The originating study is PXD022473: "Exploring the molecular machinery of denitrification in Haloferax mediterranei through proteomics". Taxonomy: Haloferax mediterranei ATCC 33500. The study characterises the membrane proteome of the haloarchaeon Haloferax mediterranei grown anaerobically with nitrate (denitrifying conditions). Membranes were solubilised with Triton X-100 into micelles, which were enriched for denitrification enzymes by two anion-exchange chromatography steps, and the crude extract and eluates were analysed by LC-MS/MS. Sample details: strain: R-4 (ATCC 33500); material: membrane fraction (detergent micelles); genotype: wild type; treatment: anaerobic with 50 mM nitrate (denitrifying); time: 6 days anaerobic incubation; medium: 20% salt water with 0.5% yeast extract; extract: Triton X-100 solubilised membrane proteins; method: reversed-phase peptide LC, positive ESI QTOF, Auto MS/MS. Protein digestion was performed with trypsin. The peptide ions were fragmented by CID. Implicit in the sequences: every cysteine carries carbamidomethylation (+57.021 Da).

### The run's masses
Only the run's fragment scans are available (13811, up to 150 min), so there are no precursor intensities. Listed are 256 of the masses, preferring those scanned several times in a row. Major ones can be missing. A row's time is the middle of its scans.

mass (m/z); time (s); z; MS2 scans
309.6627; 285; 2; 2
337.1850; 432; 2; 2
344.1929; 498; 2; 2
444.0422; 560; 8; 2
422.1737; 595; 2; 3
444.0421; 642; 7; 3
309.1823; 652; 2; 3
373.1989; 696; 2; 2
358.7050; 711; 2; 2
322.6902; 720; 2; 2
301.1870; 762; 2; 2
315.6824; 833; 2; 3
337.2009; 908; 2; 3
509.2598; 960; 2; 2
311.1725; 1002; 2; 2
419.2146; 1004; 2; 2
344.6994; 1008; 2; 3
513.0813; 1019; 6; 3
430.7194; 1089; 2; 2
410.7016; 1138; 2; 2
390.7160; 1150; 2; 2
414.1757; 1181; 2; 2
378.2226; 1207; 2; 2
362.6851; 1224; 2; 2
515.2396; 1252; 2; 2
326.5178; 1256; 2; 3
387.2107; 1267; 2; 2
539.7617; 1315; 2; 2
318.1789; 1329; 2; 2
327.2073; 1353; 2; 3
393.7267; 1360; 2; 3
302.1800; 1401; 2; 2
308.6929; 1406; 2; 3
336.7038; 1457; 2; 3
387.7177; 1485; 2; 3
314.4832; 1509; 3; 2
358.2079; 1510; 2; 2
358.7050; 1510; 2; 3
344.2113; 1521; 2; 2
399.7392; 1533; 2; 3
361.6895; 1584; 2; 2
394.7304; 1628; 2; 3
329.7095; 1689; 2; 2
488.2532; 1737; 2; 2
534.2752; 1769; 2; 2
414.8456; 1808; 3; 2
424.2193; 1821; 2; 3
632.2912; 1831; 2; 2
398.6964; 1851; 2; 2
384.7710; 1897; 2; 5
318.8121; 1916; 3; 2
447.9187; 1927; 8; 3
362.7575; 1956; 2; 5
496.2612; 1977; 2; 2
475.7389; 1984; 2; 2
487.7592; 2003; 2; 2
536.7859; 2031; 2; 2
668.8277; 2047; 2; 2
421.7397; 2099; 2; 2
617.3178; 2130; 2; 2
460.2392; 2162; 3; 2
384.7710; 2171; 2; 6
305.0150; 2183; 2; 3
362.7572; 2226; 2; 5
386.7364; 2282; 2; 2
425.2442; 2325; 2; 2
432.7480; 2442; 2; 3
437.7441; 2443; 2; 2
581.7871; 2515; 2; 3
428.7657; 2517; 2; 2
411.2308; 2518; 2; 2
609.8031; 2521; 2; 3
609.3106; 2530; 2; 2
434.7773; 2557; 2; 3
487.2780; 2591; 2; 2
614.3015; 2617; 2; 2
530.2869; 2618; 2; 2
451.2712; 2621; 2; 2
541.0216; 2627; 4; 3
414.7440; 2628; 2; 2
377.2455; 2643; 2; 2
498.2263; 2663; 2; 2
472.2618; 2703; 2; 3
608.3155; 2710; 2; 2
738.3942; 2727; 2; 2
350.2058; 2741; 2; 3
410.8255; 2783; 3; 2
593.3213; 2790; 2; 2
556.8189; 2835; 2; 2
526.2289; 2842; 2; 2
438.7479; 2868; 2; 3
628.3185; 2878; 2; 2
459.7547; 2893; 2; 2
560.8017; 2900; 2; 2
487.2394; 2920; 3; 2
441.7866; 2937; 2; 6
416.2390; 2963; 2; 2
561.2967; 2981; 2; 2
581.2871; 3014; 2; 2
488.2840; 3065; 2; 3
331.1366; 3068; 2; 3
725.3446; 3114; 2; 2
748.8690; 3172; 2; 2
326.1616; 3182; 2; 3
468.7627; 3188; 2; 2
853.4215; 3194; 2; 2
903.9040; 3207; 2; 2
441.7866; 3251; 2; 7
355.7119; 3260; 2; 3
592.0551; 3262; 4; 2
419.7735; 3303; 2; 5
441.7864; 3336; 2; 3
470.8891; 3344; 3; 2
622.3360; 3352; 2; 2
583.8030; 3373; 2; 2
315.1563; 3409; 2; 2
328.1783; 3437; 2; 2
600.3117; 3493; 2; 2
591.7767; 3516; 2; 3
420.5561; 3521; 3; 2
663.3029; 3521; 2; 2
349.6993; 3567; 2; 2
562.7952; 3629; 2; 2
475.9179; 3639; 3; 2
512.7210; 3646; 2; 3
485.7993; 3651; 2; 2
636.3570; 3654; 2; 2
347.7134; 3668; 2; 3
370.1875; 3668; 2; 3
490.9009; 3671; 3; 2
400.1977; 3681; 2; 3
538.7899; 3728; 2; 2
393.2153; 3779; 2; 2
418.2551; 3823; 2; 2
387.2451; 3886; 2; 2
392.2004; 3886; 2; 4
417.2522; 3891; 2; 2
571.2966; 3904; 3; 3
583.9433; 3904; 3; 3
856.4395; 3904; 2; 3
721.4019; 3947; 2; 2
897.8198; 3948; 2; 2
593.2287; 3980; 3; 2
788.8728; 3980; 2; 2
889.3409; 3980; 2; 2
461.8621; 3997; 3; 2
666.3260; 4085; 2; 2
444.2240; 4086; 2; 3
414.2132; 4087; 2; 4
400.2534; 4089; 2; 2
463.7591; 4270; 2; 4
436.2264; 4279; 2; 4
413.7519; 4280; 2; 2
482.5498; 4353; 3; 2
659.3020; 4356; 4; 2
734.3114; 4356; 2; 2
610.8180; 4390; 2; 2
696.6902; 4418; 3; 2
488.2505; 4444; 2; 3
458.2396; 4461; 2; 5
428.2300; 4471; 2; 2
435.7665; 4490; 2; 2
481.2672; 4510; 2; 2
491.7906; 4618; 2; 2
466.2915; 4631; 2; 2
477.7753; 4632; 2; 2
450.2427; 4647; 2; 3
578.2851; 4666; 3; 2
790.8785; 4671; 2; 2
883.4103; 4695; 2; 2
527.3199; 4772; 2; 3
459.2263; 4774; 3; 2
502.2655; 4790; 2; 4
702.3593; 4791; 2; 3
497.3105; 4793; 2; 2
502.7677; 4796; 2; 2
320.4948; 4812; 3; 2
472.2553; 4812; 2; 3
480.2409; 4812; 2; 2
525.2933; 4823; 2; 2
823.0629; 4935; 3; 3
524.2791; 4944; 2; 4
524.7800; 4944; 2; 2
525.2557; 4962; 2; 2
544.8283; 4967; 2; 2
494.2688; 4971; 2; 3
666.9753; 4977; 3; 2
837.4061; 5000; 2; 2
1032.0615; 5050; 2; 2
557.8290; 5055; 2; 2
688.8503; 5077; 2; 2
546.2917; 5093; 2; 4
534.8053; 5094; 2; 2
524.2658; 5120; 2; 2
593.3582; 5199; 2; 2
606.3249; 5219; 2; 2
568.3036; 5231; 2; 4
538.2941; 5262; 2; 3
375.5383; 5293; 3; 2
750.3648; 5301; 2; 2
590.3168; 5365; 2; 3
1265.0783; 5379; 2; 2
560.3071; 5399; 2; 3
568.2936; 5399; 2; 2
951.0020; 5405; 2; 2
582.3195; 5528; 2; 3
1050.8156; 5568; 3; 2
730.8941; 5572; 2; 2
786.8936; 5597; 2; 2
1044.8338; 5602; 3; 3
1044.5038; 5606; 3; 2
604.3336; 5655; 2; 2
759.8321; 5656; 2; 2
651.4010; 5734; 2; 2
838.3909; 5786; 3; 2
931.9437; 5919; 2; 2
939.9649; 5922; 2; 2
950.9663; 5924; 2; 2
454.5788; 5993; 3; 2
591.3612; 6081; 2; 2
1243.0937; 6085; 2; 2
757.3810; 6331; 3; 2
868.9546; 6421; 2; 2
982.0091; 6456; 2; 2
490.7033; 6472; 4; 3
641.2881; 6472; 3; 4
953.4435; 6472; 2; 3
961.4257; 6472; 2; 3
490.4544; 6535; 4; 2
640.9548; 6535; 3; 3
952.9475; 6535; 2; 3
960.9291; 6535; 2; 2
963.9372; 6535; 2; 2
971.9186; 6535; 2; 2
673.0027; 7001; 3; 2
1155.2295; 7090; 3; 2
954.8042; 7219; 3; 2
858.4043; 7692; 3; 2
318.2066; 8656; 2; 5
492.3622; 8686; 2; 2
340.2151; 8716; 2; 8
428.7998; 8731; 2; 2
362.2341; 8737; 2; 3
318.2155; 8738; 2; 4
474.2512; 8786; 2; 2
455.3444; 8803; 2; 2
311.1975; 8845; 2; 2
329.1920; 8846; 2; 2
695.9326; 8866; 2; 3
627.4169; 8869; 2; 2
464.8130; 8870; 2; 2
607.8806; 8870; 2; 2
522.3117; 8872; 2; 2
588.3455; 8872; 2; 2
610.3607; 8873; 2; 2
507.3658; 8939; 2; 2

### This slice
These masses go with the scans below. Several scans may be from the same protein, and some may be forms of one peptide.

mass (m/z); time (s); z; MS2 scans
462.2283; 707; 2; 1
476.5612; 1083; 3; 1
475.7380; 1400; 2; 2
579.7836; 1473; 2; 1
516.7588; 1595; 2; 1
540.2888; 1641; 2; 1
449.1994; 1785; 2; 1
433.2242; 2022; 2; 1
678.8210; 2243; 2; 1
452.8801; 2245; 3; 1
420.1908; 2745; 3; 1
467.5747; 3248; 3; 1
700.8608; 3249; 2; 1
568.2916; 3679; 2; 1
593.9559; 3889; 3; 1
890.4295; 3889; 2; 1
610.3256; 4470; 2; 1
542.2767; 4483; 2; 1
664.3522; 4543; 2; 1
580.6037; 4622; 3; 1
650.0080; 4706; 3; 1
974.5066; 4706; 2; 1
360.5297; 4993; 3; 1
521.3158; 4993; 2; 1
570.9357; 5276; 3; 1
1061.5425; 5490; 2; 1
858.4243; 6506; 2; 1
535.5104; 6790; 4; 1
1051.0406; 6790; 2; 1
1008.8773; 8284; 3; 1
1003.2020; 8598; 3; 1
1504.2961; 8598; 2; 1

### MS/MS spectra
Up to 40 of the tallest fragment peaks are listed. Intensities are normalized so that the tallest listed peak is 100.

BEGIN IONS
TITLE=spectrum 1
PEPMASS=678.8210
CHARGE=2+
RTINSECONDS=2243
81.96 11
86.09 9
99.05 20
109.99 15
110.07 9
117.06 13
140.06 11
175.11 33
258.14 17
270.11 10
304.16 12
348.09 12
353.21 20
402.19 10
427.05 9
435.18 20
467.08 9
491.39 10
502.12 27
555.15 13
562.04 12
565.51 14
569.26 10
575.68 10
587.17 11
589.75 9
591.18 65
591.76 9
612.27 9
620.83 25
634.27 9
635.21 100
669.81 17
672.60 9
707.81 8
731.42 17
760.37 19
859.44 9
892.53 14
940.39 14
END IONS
Peak identities: y1+ +R (175.11); y2+ +E (304.16); y6+ (760.37); y7+ +V (859.44); b9+ (940.39); b11++ +LE (591.76); a2+ (117.06); precursor-H2O++ (669.81); immonium H (110.07)
First choice: GSTDHVVDELER (very likely, 90%)
From: Thermosome, beta subunit (thsB, I3R1P8)

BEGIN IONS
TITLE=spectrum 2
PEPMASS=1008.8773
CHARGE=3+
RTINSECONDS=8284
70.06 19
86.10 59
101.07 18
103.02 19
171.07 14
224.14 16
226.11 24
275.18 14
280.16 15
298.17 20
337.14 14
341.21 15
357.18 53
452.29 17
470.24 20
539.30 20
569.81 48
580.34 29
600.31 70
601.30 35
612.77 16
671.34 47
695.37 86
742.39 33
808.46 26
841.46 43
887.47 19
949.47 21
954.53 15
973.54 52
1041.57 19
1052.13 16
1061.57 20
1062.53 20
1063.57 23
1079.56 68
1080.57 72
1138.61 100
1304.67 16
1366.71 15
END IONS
Peak identities: y5+ (600.31); y6+ +A (671.34); y7+ +A (742.39); y8+ +V (841.46); y9+ +L (954.53); y10+ +S (1041.57); y11+ +P (1138.61); y11++ (569.81); y13+ +DL (1366.71); y18++ (973.54); b10+ (1079.56); b12+ +PQ (1304.67); b2-H2O+ (224.14); b9-NH3+ (949.47); b10-H2O+ (1061.57); b10-NH3+ (1062.53); a1+ (101.07); internal PLS-H2O (280.16); internal PLS (298.17); internal LQD (357.18); internal IPQL (452.29); internal PQLLQD (695.37); immonium P (70.06); immonium L/I (86.10); b10+ 13C (1080.57)
First choice: QLPDPLSNTIPQLLQDLPSLVAAPEQAR (very likely, 90%)
From: Uncharacterized protein (HFX_6434, I3RBE3)

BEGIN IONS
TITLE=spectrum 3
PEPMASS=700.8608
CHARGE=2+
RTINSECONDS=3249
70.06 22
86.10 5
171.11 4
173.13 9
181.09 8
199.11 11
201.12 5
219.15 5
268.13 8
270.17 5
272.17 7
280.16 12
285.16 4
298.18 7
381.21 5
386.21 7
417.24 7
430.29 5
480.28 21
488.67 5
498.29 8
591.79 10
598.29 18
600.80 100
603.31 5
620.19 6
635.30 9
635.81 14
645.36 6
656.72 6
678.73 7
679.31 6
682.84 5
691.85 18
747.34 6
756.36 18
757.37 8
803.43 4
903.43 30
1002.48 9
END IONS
Peak identities: y2+ +PR (272.17); y3+ +N (386.21); y5+ +PD (598.29); y7+ +GT (756.36); y8+ +F (903.43); y9+ +V (1002.48); y11++ +PT (600.80); b2+ +LS (201.12); b3+ +P (298.18); b5+ +TV (498.29); b6+ +F (645.36); b8+ +GT (803.43); y11-H2O++ (591.79); y12-H2O++ (635.30); y12-NH3++ (635.81); b3-H2O+ (280.16); b4-H2O+ (381.21); b5-H2O+ (480.28); a2+ (173.13); a3+ (270.17); precursor-H2O++ (691.85); internal PT-CO (171.11); internal PT-H2O (181.09); internal PT (199.11); internal PTVFGT (603.31); immonium P (70.06); immonium L/I (86.10)
First choice: LSPTVFGTPDNPR (near certain, 99%)
From: Uncharacterized protein (HFX_6434, I3RBE3)

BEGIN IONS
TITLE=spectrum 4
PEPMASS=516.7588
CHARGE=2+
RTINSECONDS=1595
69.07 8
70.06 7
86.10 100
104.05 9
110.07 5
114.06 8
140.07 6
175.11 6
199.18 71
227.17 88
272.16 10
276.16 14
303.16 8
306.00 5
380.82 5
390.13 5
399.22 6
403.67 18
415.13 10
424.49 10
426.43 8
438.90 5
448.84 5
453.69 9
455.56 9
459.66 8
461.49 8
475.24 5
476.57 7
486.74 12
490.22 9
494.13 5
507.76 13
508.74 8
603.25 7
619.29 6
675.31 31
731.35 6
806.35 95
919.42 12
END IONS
Peak identities: y6+ (675.31); y7+ +M (806.35); y8+ +I (919.42); b2+ +II (227.17); a2+ (199.18); precursor-H2O++ (507.76); immonium L/I (86.10); immonium M (104.05)
First choice: IIMGEDAQR (very likely, 90%)
From: Thermosome, beta subunit (thsB, I3R1P8)

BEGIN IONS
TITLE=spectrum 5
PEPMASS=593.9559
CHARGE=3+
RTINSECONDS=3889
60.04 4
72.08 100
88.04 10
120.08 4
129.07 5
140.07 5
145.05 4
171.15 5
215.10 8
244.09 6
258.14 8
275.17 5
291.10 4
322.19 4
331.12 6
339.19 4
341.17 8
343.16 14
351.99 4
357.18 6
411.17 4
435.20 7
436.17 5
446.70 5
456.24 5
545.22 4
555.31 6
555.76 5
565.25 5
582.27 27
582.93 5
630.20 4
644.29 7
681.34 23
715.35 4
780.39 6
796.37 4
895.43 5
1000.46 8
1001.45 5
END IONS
Peak identities: y2+ +QK (275.17); y3+ +C (435.20); y4+ +F (582.27); y5+ +V (681.34); y5++ (341.17); y6+ +V (780.39); y7+ +D (895.43); y10++ +SGA (555.76); b2+ +VD (215.10); b3+ +Q (343.16); b4+ +I (456.24); b5+ +V (555.31); b10+ (1000.46); y2-NH3+ (258.14); y4-NH3+ (565.25); b8-H2O+ (796.37); internal DSGA (331.12); immonium S (60.04); immonium V (72.08); immonium D (88.04); immonium F (120.08)
First choice: VDQIVDSGADVVFCQK (near certain, 99%)
From: Thermosome, beta subunit (thsB, I3R1P8)

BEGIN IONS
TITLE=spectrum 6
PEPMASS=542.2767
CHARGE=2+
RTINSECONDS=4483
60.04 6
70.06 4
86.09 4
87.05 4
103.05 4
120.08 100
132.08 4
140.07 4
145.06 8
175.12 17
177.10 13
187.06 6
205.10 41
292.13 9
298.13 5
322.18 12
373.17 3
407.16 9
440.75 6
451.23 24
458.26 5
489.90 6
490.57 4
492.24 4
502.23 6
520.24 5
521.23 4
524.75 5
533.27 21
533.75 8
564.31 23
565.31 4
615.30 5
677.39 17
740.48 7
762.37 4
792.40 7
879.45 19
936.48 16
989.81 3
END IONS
Peak identities: y1+ +R (175.12); y2+ +F (322.18); y3+ +E (451.23); y4+ +L (564.31); y5+ +L (677.39); y7+ +SD (879.45); y8+ +G (936.48); b2+ +FG (205.10); b3+ +S (292.13); b4+ +D (407.16); b5+ +L (520.24); b7+ +LE (762.37); b5-H2O+ (502.23); b6-H2O+ (615.30); a5+ (492.24); precursor-H2O++ (533.27); precursor-NH3++ (533.75); internal GS (145.06); immonium S (60.04); immonium L/I (86.09); immonium F (120.08)
First choice: FGSDLLEFR (near certain, 99%)
From: Uncharacterized protein (HFX_6434, I3RBE3)

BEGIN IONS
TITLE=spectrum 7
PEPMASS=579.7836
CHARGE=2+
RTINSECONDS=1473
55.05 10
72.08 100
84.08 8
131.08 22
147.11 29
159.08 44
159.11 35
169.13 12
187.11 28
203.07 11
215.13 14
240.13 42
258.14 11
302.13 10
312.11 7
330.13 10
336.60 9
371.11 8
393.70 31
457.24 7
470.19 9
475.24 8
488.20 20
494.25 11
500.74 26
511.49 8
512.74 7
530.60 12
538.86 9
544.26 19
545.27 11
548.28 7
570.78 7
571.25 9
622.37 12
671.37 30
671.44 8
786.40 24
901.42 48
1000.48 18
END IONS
Peak identities: y6+ (671.37); y7+ +D (786.40); y7++ (393.70); y8+ +D (901.42); y9+ +V (1000.48); y10++ +S (544.26); b2+ +AS (159.08); b3+ +V (258.14); b5+ +DD (488.20); y4-H2O+ (457.24); b3-H2O+ (240.13); b5-H2O+ (470.19); a2+ (131.08); precursor-H2O++ (570.78); internal SV-CO (159.11); internal SV (187.11); internal VDD (330.13); immonium V (72.08); immonium K-NH3 (84.08)
First choice: ASVDDPVAQEK (near certain, 99%)
From: Uncharacterized protein (HFX_6434, I3RBE3)

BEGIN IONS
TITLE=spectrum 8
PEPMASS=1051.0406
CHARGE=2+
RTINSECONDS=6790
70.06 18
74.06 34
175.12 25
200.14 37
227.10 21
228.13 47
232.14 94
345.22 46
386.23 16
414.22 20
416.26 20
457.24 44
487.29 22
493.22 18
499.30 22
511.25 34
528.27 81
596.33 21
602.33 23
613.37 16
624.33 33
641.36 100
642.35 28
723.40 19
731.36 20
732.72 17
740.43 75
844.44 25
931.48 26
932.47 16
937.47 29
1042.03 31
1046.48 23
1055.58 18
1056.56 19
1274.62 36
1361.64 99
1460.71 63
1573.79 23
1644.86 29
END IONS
Peak identities: y1+ +R (175.12); y2+ +G (232.14); y3+ +L (345.22); y4+ +A (416.26); y5+ +A (487.29); y6+ +D (602.33); y7+ +E (731.36); y8+ +I (844.44); y9+ +S (931.48); y12+ +DLD (1274.62); y13+ +S (1361.64); y14+ +V (1460.71); y15+ +I (1573.79); y16+ +A (1644.86); y19++ +TGA (937.47); b2+ +NI (228.13); b5+ +TGA (457.24); b6+ +A (528.27); b7+ +I (641.36); b8+ +V (740.43); b11+ +SDL (1055.58); b6-NH3+ (511.25); b7-NH3+ (624.33); b8-NH3+ (723.40); a2+ (200.14); a7+ (613.37); precursor-H2O++ (1042.03); immonium T (74.06)
First choice: NITGAAIVSDLDSIEDAALGR (near certain, 99%)
From: Thermosome, beta subunit (thsB, I3R1P8)

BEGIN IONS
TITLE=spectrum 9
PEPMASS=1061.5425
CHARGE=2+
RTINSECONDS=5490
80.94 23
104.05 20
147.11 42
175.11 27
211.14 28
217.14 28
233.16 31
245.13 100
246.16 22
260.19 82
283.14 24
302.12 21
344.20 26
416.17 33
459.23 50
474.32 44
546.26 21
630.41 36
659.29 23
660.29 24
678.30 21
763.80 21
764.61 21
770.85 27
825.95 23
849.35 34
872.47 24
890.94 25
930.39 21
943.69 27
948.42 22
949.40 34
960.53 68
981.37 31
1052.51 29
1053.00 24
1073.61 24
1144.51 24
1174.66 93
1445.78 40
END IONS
Peak identities: y1+ +K (147.11); y2+ +L (260.19); y4+ +TI (474.32); y6+ +GV (630.41); y9+ +TND (960.53); y10+ +I (1073.61); y11+ +T (1174.66); y14+ +GDV (1445.78); b2+ +ML (245.13); b3+ +V (344.20); b4+ +D (459.23); b5+ +S (546.26); b8+ +MGD (849.35); b9+ +V (948.42); b6-H2O+ (659.29); b9-H2O+ (930.39); a2+ (217.14); precursor-H2O++ (1052.51); immonium M (104.05)
First choice: MLVDSMGDVTITNDGVTILK (near certain, 99%)
From: Thermosome, beta subunit (thsB, I3R1P8)

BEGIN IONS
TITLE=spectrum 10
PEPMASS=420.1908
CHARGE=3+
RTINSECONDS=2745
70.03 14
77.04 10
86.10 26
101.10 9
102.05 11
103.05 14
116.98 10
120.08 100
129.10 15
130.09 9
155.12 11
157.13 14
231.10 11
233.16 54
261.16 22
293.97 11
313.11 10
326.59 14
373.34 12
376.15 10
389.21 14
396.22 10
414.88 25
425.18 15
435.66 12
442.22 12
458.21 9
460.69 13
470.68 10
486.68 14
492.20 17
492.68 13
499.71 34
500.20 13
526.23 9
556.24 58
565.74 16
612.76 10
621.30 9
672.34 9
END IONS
Peak identities: none
First choice: not identified

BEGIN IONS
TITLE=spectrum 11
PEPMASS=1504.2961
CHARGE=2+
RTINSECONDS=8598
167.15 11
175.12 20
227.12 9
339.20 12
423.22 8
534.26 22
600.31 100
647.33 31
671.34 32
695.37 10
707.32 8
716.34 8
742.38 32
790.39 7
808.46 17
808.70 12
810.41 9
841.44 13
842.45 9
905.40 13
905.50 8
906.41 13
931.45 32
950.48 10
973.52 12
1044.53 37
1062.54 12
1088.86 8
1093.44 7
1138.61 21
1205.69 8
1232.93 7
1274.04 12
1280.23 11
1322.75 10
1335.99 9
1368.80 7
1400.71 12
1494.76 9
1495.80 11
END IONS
Relative to scan 2, this peptide measures about 17.03 Da lighter. Recurring here: that scan's y5+, y6+, y7+, y8+, y11+ and y18++. Shifted by that mass: scan 2's b10+ to 1062.54.
Peak identities: y1+ +R (175.12); y5+ (600.31); y6+ +A (671.34); y7+ +A (742.38); y8+ +V (841.44); y11+ +PSL (1138.61); y14+ +QDL (1494.76); y18++ (973.52); b5+ (534.26); b6+ +L (647.33); b10+ (1062.54); b13+ +PQL (1400.71); b9-H2O+ (931.45); b10-H2O+ (1044.53); precursor-NH3++ (1495.80); internal LPDP (423.22); internal PQLLQD (695.37)
First choice: (pyro)-QLPDPLSNTIPQLLQDLPSLVAAPEQAR (very likely, 90%)
From: Uncharacterized protein (HFX_6434, I3RBE3)

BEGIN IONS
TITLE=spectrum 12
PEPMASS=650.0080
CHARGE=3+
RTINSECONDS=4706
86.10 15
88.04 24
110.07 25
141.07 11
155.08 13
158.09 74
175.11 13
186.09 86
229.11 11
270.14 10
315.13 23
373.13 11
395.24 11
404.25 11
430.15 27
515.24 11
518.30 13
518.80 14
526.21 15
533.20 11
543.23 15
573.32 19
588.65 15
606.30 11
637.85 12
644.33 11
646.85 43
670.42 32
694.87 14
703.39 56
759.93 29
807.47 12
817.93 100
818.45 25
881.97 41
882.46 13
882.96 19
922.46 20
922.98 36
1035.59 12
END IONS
Peak identities: y6+ (670.42); y7+ +H (807.47); y7++ (404.25); y9+ +DI (1035.59); y9++ (518.30); y11++ +EQ (646.85); y12++ +L (703.39); y13++ +L (759.93); y15++ +ED (881.97); b2+ +NA (186.09); b3+ +E (315.13); b4+ +D (430.15); y7-H2O++ (395.24); y10-H2O++ (573.32); y11-H2O++ (637.85); y12-NH3++ (694.87); b5-NH3+ (526.21); a2+ (158.09); precursor-NH3+++ (644.33); internal EQD (373.13); immonium L/I (86.10); immonium D (88.04); immonium H (110.07); y9++ 13C (518.80)
First choice: NAEDLLEQDIHPTAIIR (near certain, 99%)
From: Thermosome, beta subunit (thsB, I3R1P8)

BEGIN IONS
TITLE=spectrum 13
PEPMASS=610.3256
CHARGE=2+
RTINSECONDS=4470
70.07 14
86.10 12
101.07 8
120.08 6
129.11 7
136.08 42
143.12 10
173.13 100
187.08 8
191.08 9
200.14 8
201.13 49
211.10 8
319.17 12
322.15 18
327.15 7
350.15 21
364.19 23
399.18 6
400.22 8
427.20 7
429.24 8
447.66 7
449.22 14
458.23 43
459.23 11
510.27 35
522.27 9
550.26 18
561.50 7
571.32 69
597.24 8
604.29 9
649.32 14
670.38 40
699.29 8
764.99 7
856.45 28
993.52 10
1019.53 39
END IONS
Peak identities: y4+ (458.23); y5+ +L (571.32); y6+ +V (670.38); y7+ +W (856.45); y8+ +Y (1019.53); y8++ (510.27); b2+ +TV (201.13); b3+ +Y (364.19); b4+ +W (550.26); a2+ (173.13); internal VYW (449.22); immonium P (70.07); immonium L/I (86.10); immonium Y (136.08)
First choice: TVYWVLPGER (near certain, 99%)
From: Uncharacterized protein (HFX_6434, I3RBE3)

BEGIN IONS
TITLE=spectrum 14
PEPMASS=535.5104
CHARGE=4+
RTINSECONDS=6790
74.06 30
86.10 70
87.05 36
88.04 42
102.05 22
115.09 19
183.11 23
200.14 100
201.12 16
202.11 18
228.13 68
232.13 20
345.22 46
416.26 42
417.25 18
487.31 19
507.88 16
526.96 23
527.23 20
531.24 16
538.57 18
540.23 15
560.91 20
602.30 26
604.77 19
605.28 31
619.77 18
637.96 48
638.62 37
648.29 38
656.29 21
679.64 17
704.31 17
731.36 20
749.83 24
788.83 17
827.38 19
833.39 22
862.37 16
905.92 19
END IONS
Peak identities: y2+ +GR (232.13); y3+ +L (345.22); y4+ +A (416.26); y7+ +EDA (731.36); y14++ (749.83); y18++ (905.92); b2+ +NI (228.13); y16-NH3++ (833.39); a1+ (87.05); a2+ (200.14); immonium L/I (86.10); immonium D (88.04); immonium E (102.05)
First choice: NITGAAIVSDLDSIEDAALGR plus a calcium ion in place of two protons (+37.947 Da), site not determined (toss-up, 40%)
From: Thermosome, beta subunit (thsB, I3R1P8), if the peptide is right

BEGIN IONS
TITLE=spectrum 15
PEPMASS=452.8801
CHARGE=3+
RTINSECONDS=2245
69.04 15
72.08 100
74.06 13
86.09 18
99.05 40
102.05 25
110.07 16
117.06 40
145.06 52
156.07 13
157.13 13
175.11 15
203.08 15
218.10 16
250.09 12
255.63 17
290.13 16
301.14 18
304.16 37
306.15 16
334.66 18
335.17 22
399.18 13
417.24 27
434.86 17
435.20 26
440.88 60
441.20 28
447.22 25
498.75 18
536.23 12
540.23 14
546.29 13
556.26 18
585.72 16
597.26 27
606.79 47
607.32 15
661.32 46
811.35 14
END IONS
Peak identities: y2+ +ER (304.16); y3+ +L (417.24); y4+ +E (546.29); y5+ +D (661.32); y8++ +HVV (498.75); y9++ +D (556.26); y10++ +T (606.79); b2+ +GS (145.06); b6+ (597.26); b8+ +VD (811.35); b6-H2O++ (290.13); precursor-NH3+++ (447.22); immonium V (72.08); immonium L/I (86.09)
First choice: GSTDHVVDELER (very likely, 90%)
From: Thermosome, beta subunit (thsB, I3R1P8)

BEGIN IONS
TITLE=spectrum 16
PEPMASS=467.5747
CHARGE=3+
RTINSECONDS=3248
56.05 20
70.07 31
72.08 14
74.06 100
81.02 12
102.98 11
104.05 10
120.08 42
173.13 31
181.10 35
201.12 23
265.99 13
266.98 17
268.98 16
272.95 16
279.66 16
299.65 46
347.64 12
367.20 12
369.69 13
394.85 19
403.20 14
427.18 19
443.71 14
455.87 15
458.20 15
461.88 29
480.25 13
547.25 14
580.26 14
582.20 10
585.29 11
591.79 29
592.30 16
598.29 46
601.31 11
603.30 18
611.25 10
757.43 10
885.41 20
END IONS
Peak identities: y5+ (598.29); y5++ (299.65); b2+ +LS (201.12); y8-H2O+ (885.41); y8-NH3++ (443.71); y11-H2O++ (591.79); y11-NH3++ (592.30); a2+ (173.13); immonium P (70.07); immonium T (74.06); immonium F (120.08)
First choice: LSPTVFGTPDNPR (toss-up, 60%)
From: Uncharacterized protein (HFX_6434, I3RBE3), if the peptide is right

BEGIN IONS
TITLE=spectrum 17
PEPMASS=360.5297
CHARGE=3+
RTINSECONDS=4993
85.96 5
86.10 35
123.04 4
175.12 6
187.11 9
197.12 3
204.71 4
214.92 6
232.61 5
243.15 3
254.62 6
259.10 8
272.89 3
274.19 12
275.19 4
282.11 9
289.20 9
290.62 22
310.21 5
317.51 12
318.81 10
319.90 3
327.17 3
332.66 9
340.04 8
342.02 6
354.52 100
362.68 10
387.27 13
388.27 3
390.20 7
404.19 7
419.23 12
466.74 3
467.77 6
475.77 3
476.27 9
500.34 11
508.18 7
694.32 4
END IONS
Peak identities: y1+ +R (175.12); y2+ +V (274.19); y3+ +I (387.27); y5++ +D(ca)L (327.17); y7++ +LA (419.23); y8++ +L (475.77); precursor-H2O+++ (354.52); immonium L/I (86.10)
First choice: ELLADLIVR and a calcium ion in place of two protons (+37.947 Da), position not fixed by the fragments (very likely, 90%)
From: Thermosome, beta subunit (thsB, I3R1P8)

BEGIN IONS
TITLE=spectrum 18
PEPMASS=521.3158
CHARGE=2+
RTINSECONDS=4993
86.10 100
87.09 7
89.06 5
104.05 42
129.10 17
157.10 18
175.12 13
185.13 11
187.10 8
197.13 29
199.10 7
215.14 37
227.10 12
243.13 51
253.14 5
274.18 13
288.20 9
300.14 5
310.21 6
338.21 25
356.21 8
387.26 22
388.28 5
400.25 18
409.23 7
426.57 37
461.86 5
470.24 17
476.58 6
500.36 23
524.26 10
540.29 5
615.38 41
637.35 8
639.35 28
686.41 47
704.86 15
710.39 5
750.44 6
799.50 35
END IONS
Against scan 17, this peptide measures about 37.95 Da lighter. The peaks in common include that scan's y1+, y2+ and y3+. Moved by the same mass, divided by the ion's charge: that scan's y7++ to 400.25.
Peak identities: y1+ +R (175.12); y2+ +V (274.18); y3+ +I (387.26); y4+ +L (500.36); y5+ +D (615.38); y6+ +A (686.41); y7+ +L (799.50); y7++ (400.25); b2+ +EL (243.13); b3+ +L (356.21); b3-H2O+ (338.21); b5-H2O+ (524.26); b6-H2O+ (637.35); b7-H2O+ (750.44); a2+ (215.14); internal LA (185.13); immonium L/I (86.10)
First choice: ELLADLIVR (near certain, 99%)
From: Thermosome, beta subunit (thsB, I3R1P8)

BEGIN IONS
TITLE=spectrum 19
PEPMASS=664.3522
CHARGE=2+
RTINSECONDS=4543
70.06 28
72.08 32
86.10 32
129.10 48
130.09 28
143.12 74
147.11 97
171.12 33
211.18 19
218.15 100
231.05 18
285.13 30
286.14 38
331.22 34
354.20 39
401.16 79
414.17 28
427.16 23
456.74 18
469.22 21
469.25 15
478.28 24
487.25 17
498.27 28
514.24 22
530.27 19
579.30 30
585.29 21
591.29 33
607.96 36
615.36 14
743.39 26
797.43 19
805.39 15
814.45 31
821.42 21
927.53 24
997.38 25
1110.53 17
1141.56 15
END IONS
Peak identities: y1+ +K (147.11); y2+ +A (218.15); y3+ +L (331.22); y5+ +HF (615.36); y7+ +AQ (814.45); y8+ +L (927.53); y10++ +DD (579.30); b2+ +GI (171.12); b3+ +D (286.14); b4+ +D (401.16); b5+ +L (514.24); b6+ +A (585.29); b10+ (1110.53); b11++ +A (591.29); y1-H2O+ (129.10); y1-NH3+ (130.09); y7-NH3+ (797.43); a2+ (143.12); internal HF (285.13); internal HFLA (469.25); immonium L/I (86.10)
First choice: GIDDLAQHFLAK (near certain, 99%)
From: Thermosome, beta subunit (thsB, I3R1P8)

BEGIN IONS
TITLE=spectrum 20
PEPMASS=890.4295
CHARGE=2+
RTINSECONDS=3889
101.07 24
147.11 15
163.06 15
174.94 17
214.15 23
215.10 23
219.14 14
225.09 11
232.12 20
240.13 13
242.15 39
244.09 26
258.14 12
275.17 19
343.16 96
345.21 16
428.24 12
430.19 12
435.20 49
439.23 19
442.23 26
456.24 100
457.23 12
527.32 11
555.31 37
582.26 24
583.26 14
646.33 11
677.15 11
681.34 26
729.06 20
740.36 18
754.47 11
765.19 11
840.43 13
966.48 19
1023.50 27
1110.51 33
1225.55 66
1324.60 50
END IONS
Same neutral mass as scan 5, in a different charge state and at about the same time. Recurring here: scan 5's b2+, b3+, b4+, b5+, y2+, y3+, y4+ and y5+.
Peak identities: y1+ +K (147.11); y2+ +Q (275.17); y3+ +C (435.20); y4+ +F (582.26); y5+ +V (681.34); y8+ +ADV (966.48); y9+ +G (1023.50); y10+ +S (1110.51); y11+ +D (1225.55); y12+ +V (1324.60); b2+ +VD (215.10); b3+ +Q (343.16); b4+ +I (456.24); b5+ +V (555.31); y2-NH3+ (258.14); internal QI (242.15); internal DQ (244.09); immonium Q (101.07)
First choice: VDQIVDSGADVVFCQK (near certain, 99%)
From: Thermosome, beta subunit (thsB, I3R1P8)

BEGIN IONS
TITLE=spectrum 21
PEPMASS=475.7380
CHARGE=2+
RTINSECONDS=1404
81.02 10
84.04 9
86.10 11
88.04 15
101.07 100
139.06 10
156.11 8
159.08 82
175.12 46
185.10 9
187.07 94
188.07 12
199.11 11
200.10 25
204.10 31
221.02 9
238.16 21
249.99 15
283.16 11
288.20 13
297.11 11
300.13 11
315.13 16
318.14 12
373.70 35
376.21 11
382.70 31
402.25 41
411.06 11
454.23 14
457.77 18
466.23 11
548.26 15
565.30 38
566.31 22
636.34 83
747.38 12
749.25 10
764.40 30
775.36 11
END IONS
Peak identities: y1+ +R (175.12); y2+ +I (288.20); y3+ +N (402.25); y4++ +Y (283.16); y5+ +A (636.34); y6+ +Q (764.40); y6++ (382.70); b2+ +DA (187.07); b3+ +Q (315.13); y6-NH3+ (747.38); a1+ (88.04); a2+ (159.08); internal AQ (200.10); immonium L/I (86.10); immonium Q (101.07)
First choice: DAQAYNIR (near certain, 99%)
From: Thermosome, beta subunit (thsB, I3R1P8)

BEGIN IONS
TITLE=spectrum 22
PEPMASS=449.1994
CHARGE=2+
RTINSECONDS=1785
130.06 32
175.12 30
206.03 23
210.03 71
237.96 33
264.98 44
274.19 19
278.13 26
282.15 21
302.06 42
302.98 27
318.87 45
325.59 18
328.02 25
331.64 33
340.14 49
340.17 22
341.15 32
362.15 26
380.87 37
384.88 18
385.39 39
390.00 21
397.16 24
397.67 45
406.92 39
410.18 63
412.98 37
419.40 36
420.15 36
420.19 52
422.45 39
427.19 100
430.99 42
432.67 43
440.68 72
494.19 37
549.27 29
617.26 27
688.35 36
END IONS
Peak identities: none
First choice: unknown

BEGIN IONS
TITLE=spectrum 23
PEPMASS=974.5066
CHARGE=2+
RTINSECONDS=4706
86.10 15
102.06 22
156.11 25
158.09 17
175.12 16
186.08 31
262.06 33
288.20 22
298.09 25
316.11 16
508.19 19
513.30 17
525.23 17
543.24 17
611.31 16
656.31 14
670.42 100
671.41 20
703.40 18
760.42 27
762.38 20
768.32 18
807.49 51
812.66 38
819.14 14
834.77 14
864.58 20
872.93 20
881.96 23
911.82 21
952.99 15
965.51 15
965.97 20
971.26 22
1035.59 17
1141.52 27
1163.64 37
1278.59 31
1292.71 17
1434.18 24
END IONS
Same neutral mass as scan 12, in a different charge state and at about the same time. The peaks in common include scan 12's b2+, y6+, y7+, y9+, y12++ and y15++.
Peak identities: y2+ +IR (288.20); y6+ (670.42); y7+ +H (807.49); y9+ +DI (1035.59); y10+ +Q (1163.64); y11+ +E (1292.71); y12++ +L (703.40); y15++ +EDL (881.96); b2+ +NA (186.08); b5+ +EDL (543.24); b6+ +L (656.31); b10+ (1141.52); b11+ +H (1278.59); b5-H2O+ (525.23); b7-NH3+ (768.32); a2+ (158.09); precursor-H2O++ (965.51); internal AED (316.11); immonium L/I (86.10)
First choice: NAEDLLEQDIHPTAIIR (near certain, 99%)
From: Thermosome, beta subunit (thsB, I3R1P8)

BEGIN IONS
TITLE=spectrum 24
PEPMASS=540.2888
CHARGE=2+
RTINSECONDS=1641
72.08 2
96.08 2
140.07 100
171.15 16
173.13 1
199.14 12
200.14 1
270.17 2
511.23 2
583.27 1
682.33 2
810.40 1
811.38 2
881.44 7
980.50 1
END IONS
Peak identities: y5+ (583.27); y6+ +V (682.33); y8+ +GA (810.40); y9+ +A (881.44); y10+ +V (980.50); b2+ +VV (199.14); a2+ (171.15); immonium V (72.08)
First choice: VVAGAVEYSGK (near certain, 99%)
From: DUF5611 domain-containing protein (HFX_0368, I3R1J4)

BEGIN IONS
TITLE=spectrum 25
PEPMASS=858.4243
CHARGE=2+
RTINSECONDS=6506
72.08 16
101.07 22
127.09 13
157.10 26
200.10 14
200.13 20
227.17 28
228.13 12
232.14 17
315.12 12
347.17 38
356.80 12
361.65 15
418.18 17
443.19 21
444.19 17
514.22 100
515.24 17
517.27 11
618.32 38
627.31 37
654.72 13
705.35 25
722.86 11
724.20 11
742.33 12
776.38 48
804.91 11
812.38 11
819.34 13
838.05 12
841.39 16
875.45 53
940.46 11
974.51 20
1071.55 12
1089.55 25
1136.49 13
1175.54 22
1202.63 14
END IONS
Peak identities: y2+ +GR (232.14); y3+ +D (347.17); y5+ +VA (517.27); y6+ +T (618.32); y7+ +S (705.35); y8+ +A (776.38); y9+ +V (875.45); y10+ +V (974.51); y11+ +D (1089.55); y12+ +L (1202.63); b2+ +(carb)-GV (200.10); b4+ +QD (443.19); b5+ +A (514.22); b6+ +L (627.31); b7+ +D (742.33); b8+ +V (841.39); b9+ +V (940.46); y11-H2O+ (1071.55); internal VQ (228.13); immonium V (72.08); immonium Q (101.07)
First choice: (carb)-GVQDALDVVASTVADGR (very likely, 90%)
From: Thermosome, beta subunit (thsB, I3R1P8)

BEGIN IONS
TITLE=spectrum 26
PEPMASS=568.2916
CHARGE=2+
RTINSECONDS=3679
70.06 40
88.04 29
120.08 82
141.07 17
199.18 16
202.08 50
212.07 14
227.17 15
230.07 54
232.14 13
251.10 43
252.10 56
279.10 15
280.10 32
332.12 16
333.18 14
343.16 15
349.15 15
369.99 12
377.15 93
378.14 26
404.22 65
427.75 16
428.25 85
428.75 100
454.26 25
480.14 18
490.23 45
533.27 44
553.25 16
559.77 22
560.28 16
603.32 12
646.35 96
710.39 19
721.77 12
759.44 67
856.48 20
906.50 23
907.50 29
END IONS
Peak identities: y2+ +GR (232.14); y4+ +AT (404.22); y5+ +E (533.27); y6+ +L (646.35); y7+ +L (759.44); y8+ +F (906.50); b2+ +ND (230.07); b3+ +F (377.15); b4+ +L (490.23); b5+ +L (603.32); b2-H2O+ (212.07); a2+ (202.08); a3+ (349.15); precursor-NH3++ (559.77); immonium F (120.08)
First choice: NDFLLEATGR (near certain, 99%)
From: DUF5611 domain-containing protein (HFX_0368, I3R1J4)

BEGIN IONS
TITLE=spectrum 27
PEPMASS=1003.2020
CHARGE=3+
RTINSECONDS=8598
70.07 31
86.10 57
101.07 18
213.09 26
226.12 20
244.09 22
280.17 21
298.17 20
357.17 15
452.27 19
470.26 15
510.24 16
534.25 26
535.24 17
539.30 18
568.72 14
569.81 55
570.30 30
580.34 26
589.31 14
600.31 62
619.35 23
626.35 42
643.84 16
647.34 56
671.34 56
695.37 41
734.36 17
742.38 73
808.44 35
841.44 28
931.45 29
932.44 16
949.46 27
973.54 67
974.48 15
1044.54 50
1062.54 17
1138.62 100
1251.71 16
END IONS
Same neutral mass as scan 11, in a different charge state and at about the same time. Recurring here: that scan's b6+, b10+, y5+, y6+, y7+, y8+, y11+ and y18++.
Peak identities: y5+ (600.31); y6+ +A (671.34); y7+ +A (742.38); y8+ +V (841.44); y11+ +PSL (1138.62); y11++ (569.81); y12+ +L (1251.71); y12++ (626.35); y18++ (973.54); b5+ (534.25); b6+ +L (647.34); b7+ +S (734.36); b9+ +NT (949.46); b10+ +I (1062.54); b9-H2O+ (931.45); b9-NH3+ (932.44); b10-H2O+ (1044.54); internal PD (213.09); internal PQ (226.12); internal QD (244.09); internal PLS (298.17); internal LQD (357.17); internal PQLLQ (580.34); internal PQLLQD (695.37); immonium P (70.07); immonium L/I (86.10)
First choice: (pyro)-QLPDPLSNTIPQLLQDLPSLVAAPEQAR (very likely, 90%)
From: Uncharacterized protein (HFX_6434, I3RBE3)

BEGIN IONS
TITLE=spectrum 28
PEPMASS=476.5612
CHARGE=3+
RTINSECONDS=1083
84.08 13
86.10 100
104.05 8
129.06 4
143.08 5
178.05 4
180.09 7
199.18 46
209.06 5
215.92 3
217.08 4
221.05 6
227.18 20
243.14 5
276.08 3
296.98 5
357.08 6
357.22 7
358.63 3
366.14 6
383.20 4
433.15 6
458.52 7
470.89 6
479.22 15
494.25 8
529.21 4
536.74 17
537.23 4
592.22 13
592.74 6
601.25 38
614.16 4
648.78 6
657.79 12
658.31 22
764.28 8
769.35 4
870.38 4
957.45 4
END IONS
Peak identities: y6+ (769.35); y8+ +ST (957.45); y8++ (479.22); y9++ +D (536.74); y10++ +E (601.25); y11++ +L (657.79); b2+ +IL (227.18); y4-H2O+ (494.25); y10-NH3++ (592.74); a2+ (199.18); precursor-NH3+++ (470.89); internal LE (243.14); immonium L/I (86.10)
First choice: ILEDSTEQEHAR (very likely, 90%)
From: Probable respiratory nitrate reductase subunit cytochrome b-561 (narC, I3R9N1)

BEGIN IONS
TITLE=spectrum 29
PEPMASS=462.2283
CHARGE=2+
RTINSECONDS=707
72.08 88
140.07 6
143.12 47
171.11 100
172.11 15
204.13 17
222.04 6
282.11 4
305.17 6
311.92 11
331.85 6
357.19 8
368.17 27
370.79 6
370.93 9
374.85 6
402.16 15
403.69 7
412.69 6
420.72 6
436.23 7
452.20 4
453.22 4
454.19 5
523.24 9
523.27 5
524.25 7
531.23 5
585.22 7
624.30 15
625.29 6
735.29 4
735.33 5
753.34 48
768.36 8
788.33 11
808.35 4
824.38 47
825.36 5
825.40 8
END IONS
Peak identities: y2+ +GK (204.13); y5+ +SMT (523.24); y6+ +T (624.30); y7+ +E (753.34); y8+ +A (824.38); y8++ (412.69); b2+ +VA (171.11); y7-H2O+ (735.33); y7-H2O++ (368.17); y8-H2O++ (403.69); a2+ (143.12); precursor-H2O++ (453.22); immonium V (72.08); b2+ 13C (172.11)
First choice: VAETSMTGK (near certain, 99%)
From: Thermosome, beta subunit (thsB, I3R1P8)

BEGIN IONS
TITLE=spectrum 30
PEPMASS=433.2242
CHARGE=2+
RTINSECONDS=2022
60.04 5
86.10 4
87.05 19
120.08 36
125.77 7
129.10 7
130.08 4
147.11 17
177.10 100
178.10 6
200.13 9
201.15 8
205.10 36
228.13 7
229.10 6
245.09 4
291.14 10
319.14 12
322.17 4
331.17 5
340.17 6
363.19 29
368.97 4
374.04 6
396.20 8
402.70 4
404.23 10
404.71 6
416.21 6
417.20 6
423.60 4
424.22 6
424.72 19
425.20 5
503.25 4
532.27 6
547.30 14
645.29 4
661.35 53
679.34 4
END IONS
Peak identities: y1+ +K (147.11); y3+ +SE (363.19); y5+ +LA (547.30); y6+ +N (661.35); y6++ (331.17); y7++ +F (404.71); b2+ +GF (205.10); b3+ +N (319.14); b5+ +LA (503.25); y1-H2O+ (129.10); y4-H2O+ (416.21); y4-NH3+ (417.20); y6-H2O++ (322.17); y7-NH3++ (396.20); a2+ (177.10); a3+ (291.14); precursor-H2O++ (424.22); precursor-NH3++ (424.72); internal NL (228.13); immonium S (60.04); immonium L/I (86.10); immonium N (87.05); immonium F (120.08)
First choice: GFNLASEK (very likely, 95%)
From: Thermosome, beta subunit (thsB, I3R1P8)

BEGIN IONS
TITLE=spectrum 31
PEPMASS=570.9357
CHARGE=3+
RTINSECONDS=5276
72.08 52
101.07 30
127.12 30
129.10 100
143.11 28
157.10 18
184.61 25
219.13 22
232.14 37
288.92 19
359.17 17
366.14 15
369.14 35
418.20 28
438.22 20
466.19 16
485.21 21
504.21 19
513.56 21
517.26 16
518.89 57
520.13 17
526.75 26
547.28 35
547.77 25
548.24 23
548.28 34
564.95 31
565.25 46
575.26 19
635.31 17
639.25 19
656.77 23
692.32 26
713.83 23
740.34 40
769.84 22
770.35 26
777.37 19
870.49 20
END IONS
Peak identities: none
First choice: no peptide assigned

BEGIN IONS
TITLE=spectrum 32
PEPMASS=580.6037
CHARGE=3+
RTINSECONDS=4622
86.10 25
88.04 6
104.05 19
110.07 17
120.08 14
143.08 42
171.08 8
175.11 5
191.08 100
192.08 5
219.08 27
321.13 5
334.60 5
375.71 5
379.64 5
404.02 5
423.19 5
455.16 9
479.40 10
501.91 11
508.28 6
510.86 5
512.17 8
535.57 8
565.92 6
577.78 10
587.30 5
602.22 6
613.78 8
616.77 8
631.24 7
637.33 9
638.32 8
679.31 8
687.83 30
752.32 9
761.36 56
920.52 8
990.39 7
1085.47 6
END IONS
Peak identities: y4+ (508.28); y5+ +E (637.33); y6++ +L (375.71); y8+ +GI (920.52); y12++ (687.83); y13++ +F (761.36); b2+ +SM (219.08); b9+ (990.39); b11++ +LE (616.77); y12-NH3++ (679.31); b10-H2O+ (1085.47); a2+ (191.08); immonium L/I (86.10); immonium D (88.04); immonium M (104.05); immonium H (110.07); immonium F (120.08)
First choice: SMFSDDHGILEAYVR (very likely, 90%)
From: Permease (perM, I3R8H4)

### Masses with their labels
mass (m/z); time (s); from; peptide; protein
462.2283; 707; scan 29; VAETSMTGK; thsB
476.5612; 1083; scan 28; ILEDSTEQEHAR; narC
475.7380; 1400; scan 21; DAQAYNIR; thsB
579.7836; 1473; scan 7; ASVDDPVAQEK; Uncharacterized protein (I3RBE3)
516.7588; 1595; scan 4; IIMGEDAQR; thsB
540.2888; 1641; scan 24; VVAGAVEYSGK; DUF5611 domain-containing protein (I3R1J4)
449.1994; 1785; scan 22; unknown; -
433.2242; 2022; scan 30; GFNLASEK; thsB
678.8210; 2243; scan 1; GSTDHVVDELER; thsB
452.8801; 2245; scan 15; GSTDHVVDELER; thsB
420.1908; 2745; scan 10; unknown; -
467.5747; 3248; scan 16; LSPTVFGTPDNPR (uncertain); Uncharacterized protein (I3RBE3), if the peptide is right
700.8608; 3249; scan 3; LSPTVFGTPDNPR; Uncharacterized protein (I3RBE3)
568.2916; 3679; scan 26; NDFLLEATGR; DUF5611 domain-containing protein (I3R1J4)
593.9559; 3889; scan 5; VDQIVDSGADVVFCQK; thsB
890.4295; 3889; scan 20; VDQIVDSGADVVFCQK; thsB
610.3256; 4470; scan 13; TVYWVLPGER; Uncharacterized protein (I3RBE3)
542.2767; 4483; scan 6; FGSDLLEFR; Uncharacterized protein (I3RBE3)
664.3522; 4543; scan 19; GIDDLAQHFLAK; thsB
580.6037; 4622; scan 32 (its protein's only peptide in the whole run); SMFSDDHGILEAYVR; perM (rests on one peptide)
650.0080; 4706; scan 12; NAEDLLEQDIHPTAIIR; thsB
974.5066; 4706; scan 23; NAEDLLEQDIHPTAIIR; thsB
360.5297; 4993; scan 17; ELLADLIVR with a calcium ion in place of two protons (+37.947 Da); the site is not settled; thsB
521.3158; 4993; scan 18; ELLADLIVR; thsB
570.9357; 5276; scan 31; unknown; -
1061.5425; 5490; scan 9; MLVDSMGDVTITNDGVTILK; thsB
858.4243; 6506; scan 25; (carb)-GVQDALDVVASTVADGR; thsB
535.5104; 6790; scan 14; NITGAAIVSDLDSIEDAALGR + a calcium ion in place of two protons (+37.947 Da) (site open) (only a guess); thsB, if the peptide is right
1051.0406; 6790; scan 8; NITGAAIVSDLDSIEDAALGR; thsB
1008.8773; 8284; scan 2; QLPDPLSNTIPQLLQDLPSLVAAPEQAR; Uncharacterized protein (I3RBE3)
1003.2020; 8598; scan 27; (pyro)-QLPDPLSNTIPQLLQDLPSLVAAPEQAR; Uncharacterized protein (I3RBE3)
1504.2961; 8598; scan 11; (pyro)-QLPDPLSNTIPQLLQDLPSLVAAPEQAR; Uncharacterized protein (I3RBE3)

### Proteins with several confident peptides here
- Scans 1, 4, 5, 8, 9, 12, 15, 17, 18, 19, 20, 21, 23, 25, 29 and 30: 12 peptides of Thermosome, beta subunit (thsB, I3R1P8). These scans cover residues 12-20, 25-32, 53-72, 112-136, 159-167, 174-182, 283-310, 329-349 and 379-407 of its 554 residues. Scan 14 may belong here too.
- Scans 2, 3, 6, 7, 11, 13 and 27: 5 peptides of Uncharacterized protein (HFX_6434, I3RBE3). These scans cover residues 70-79, 81-102 and 108-146 of its 359 residues. Scan 16 may belong here too.
- Scans 24 and 26: 2 peptides of DUF5611 domain-containing protein (HFX_0368, I3R1J4). These scans cover residues 55-65 and 97-106 of its 126 residues.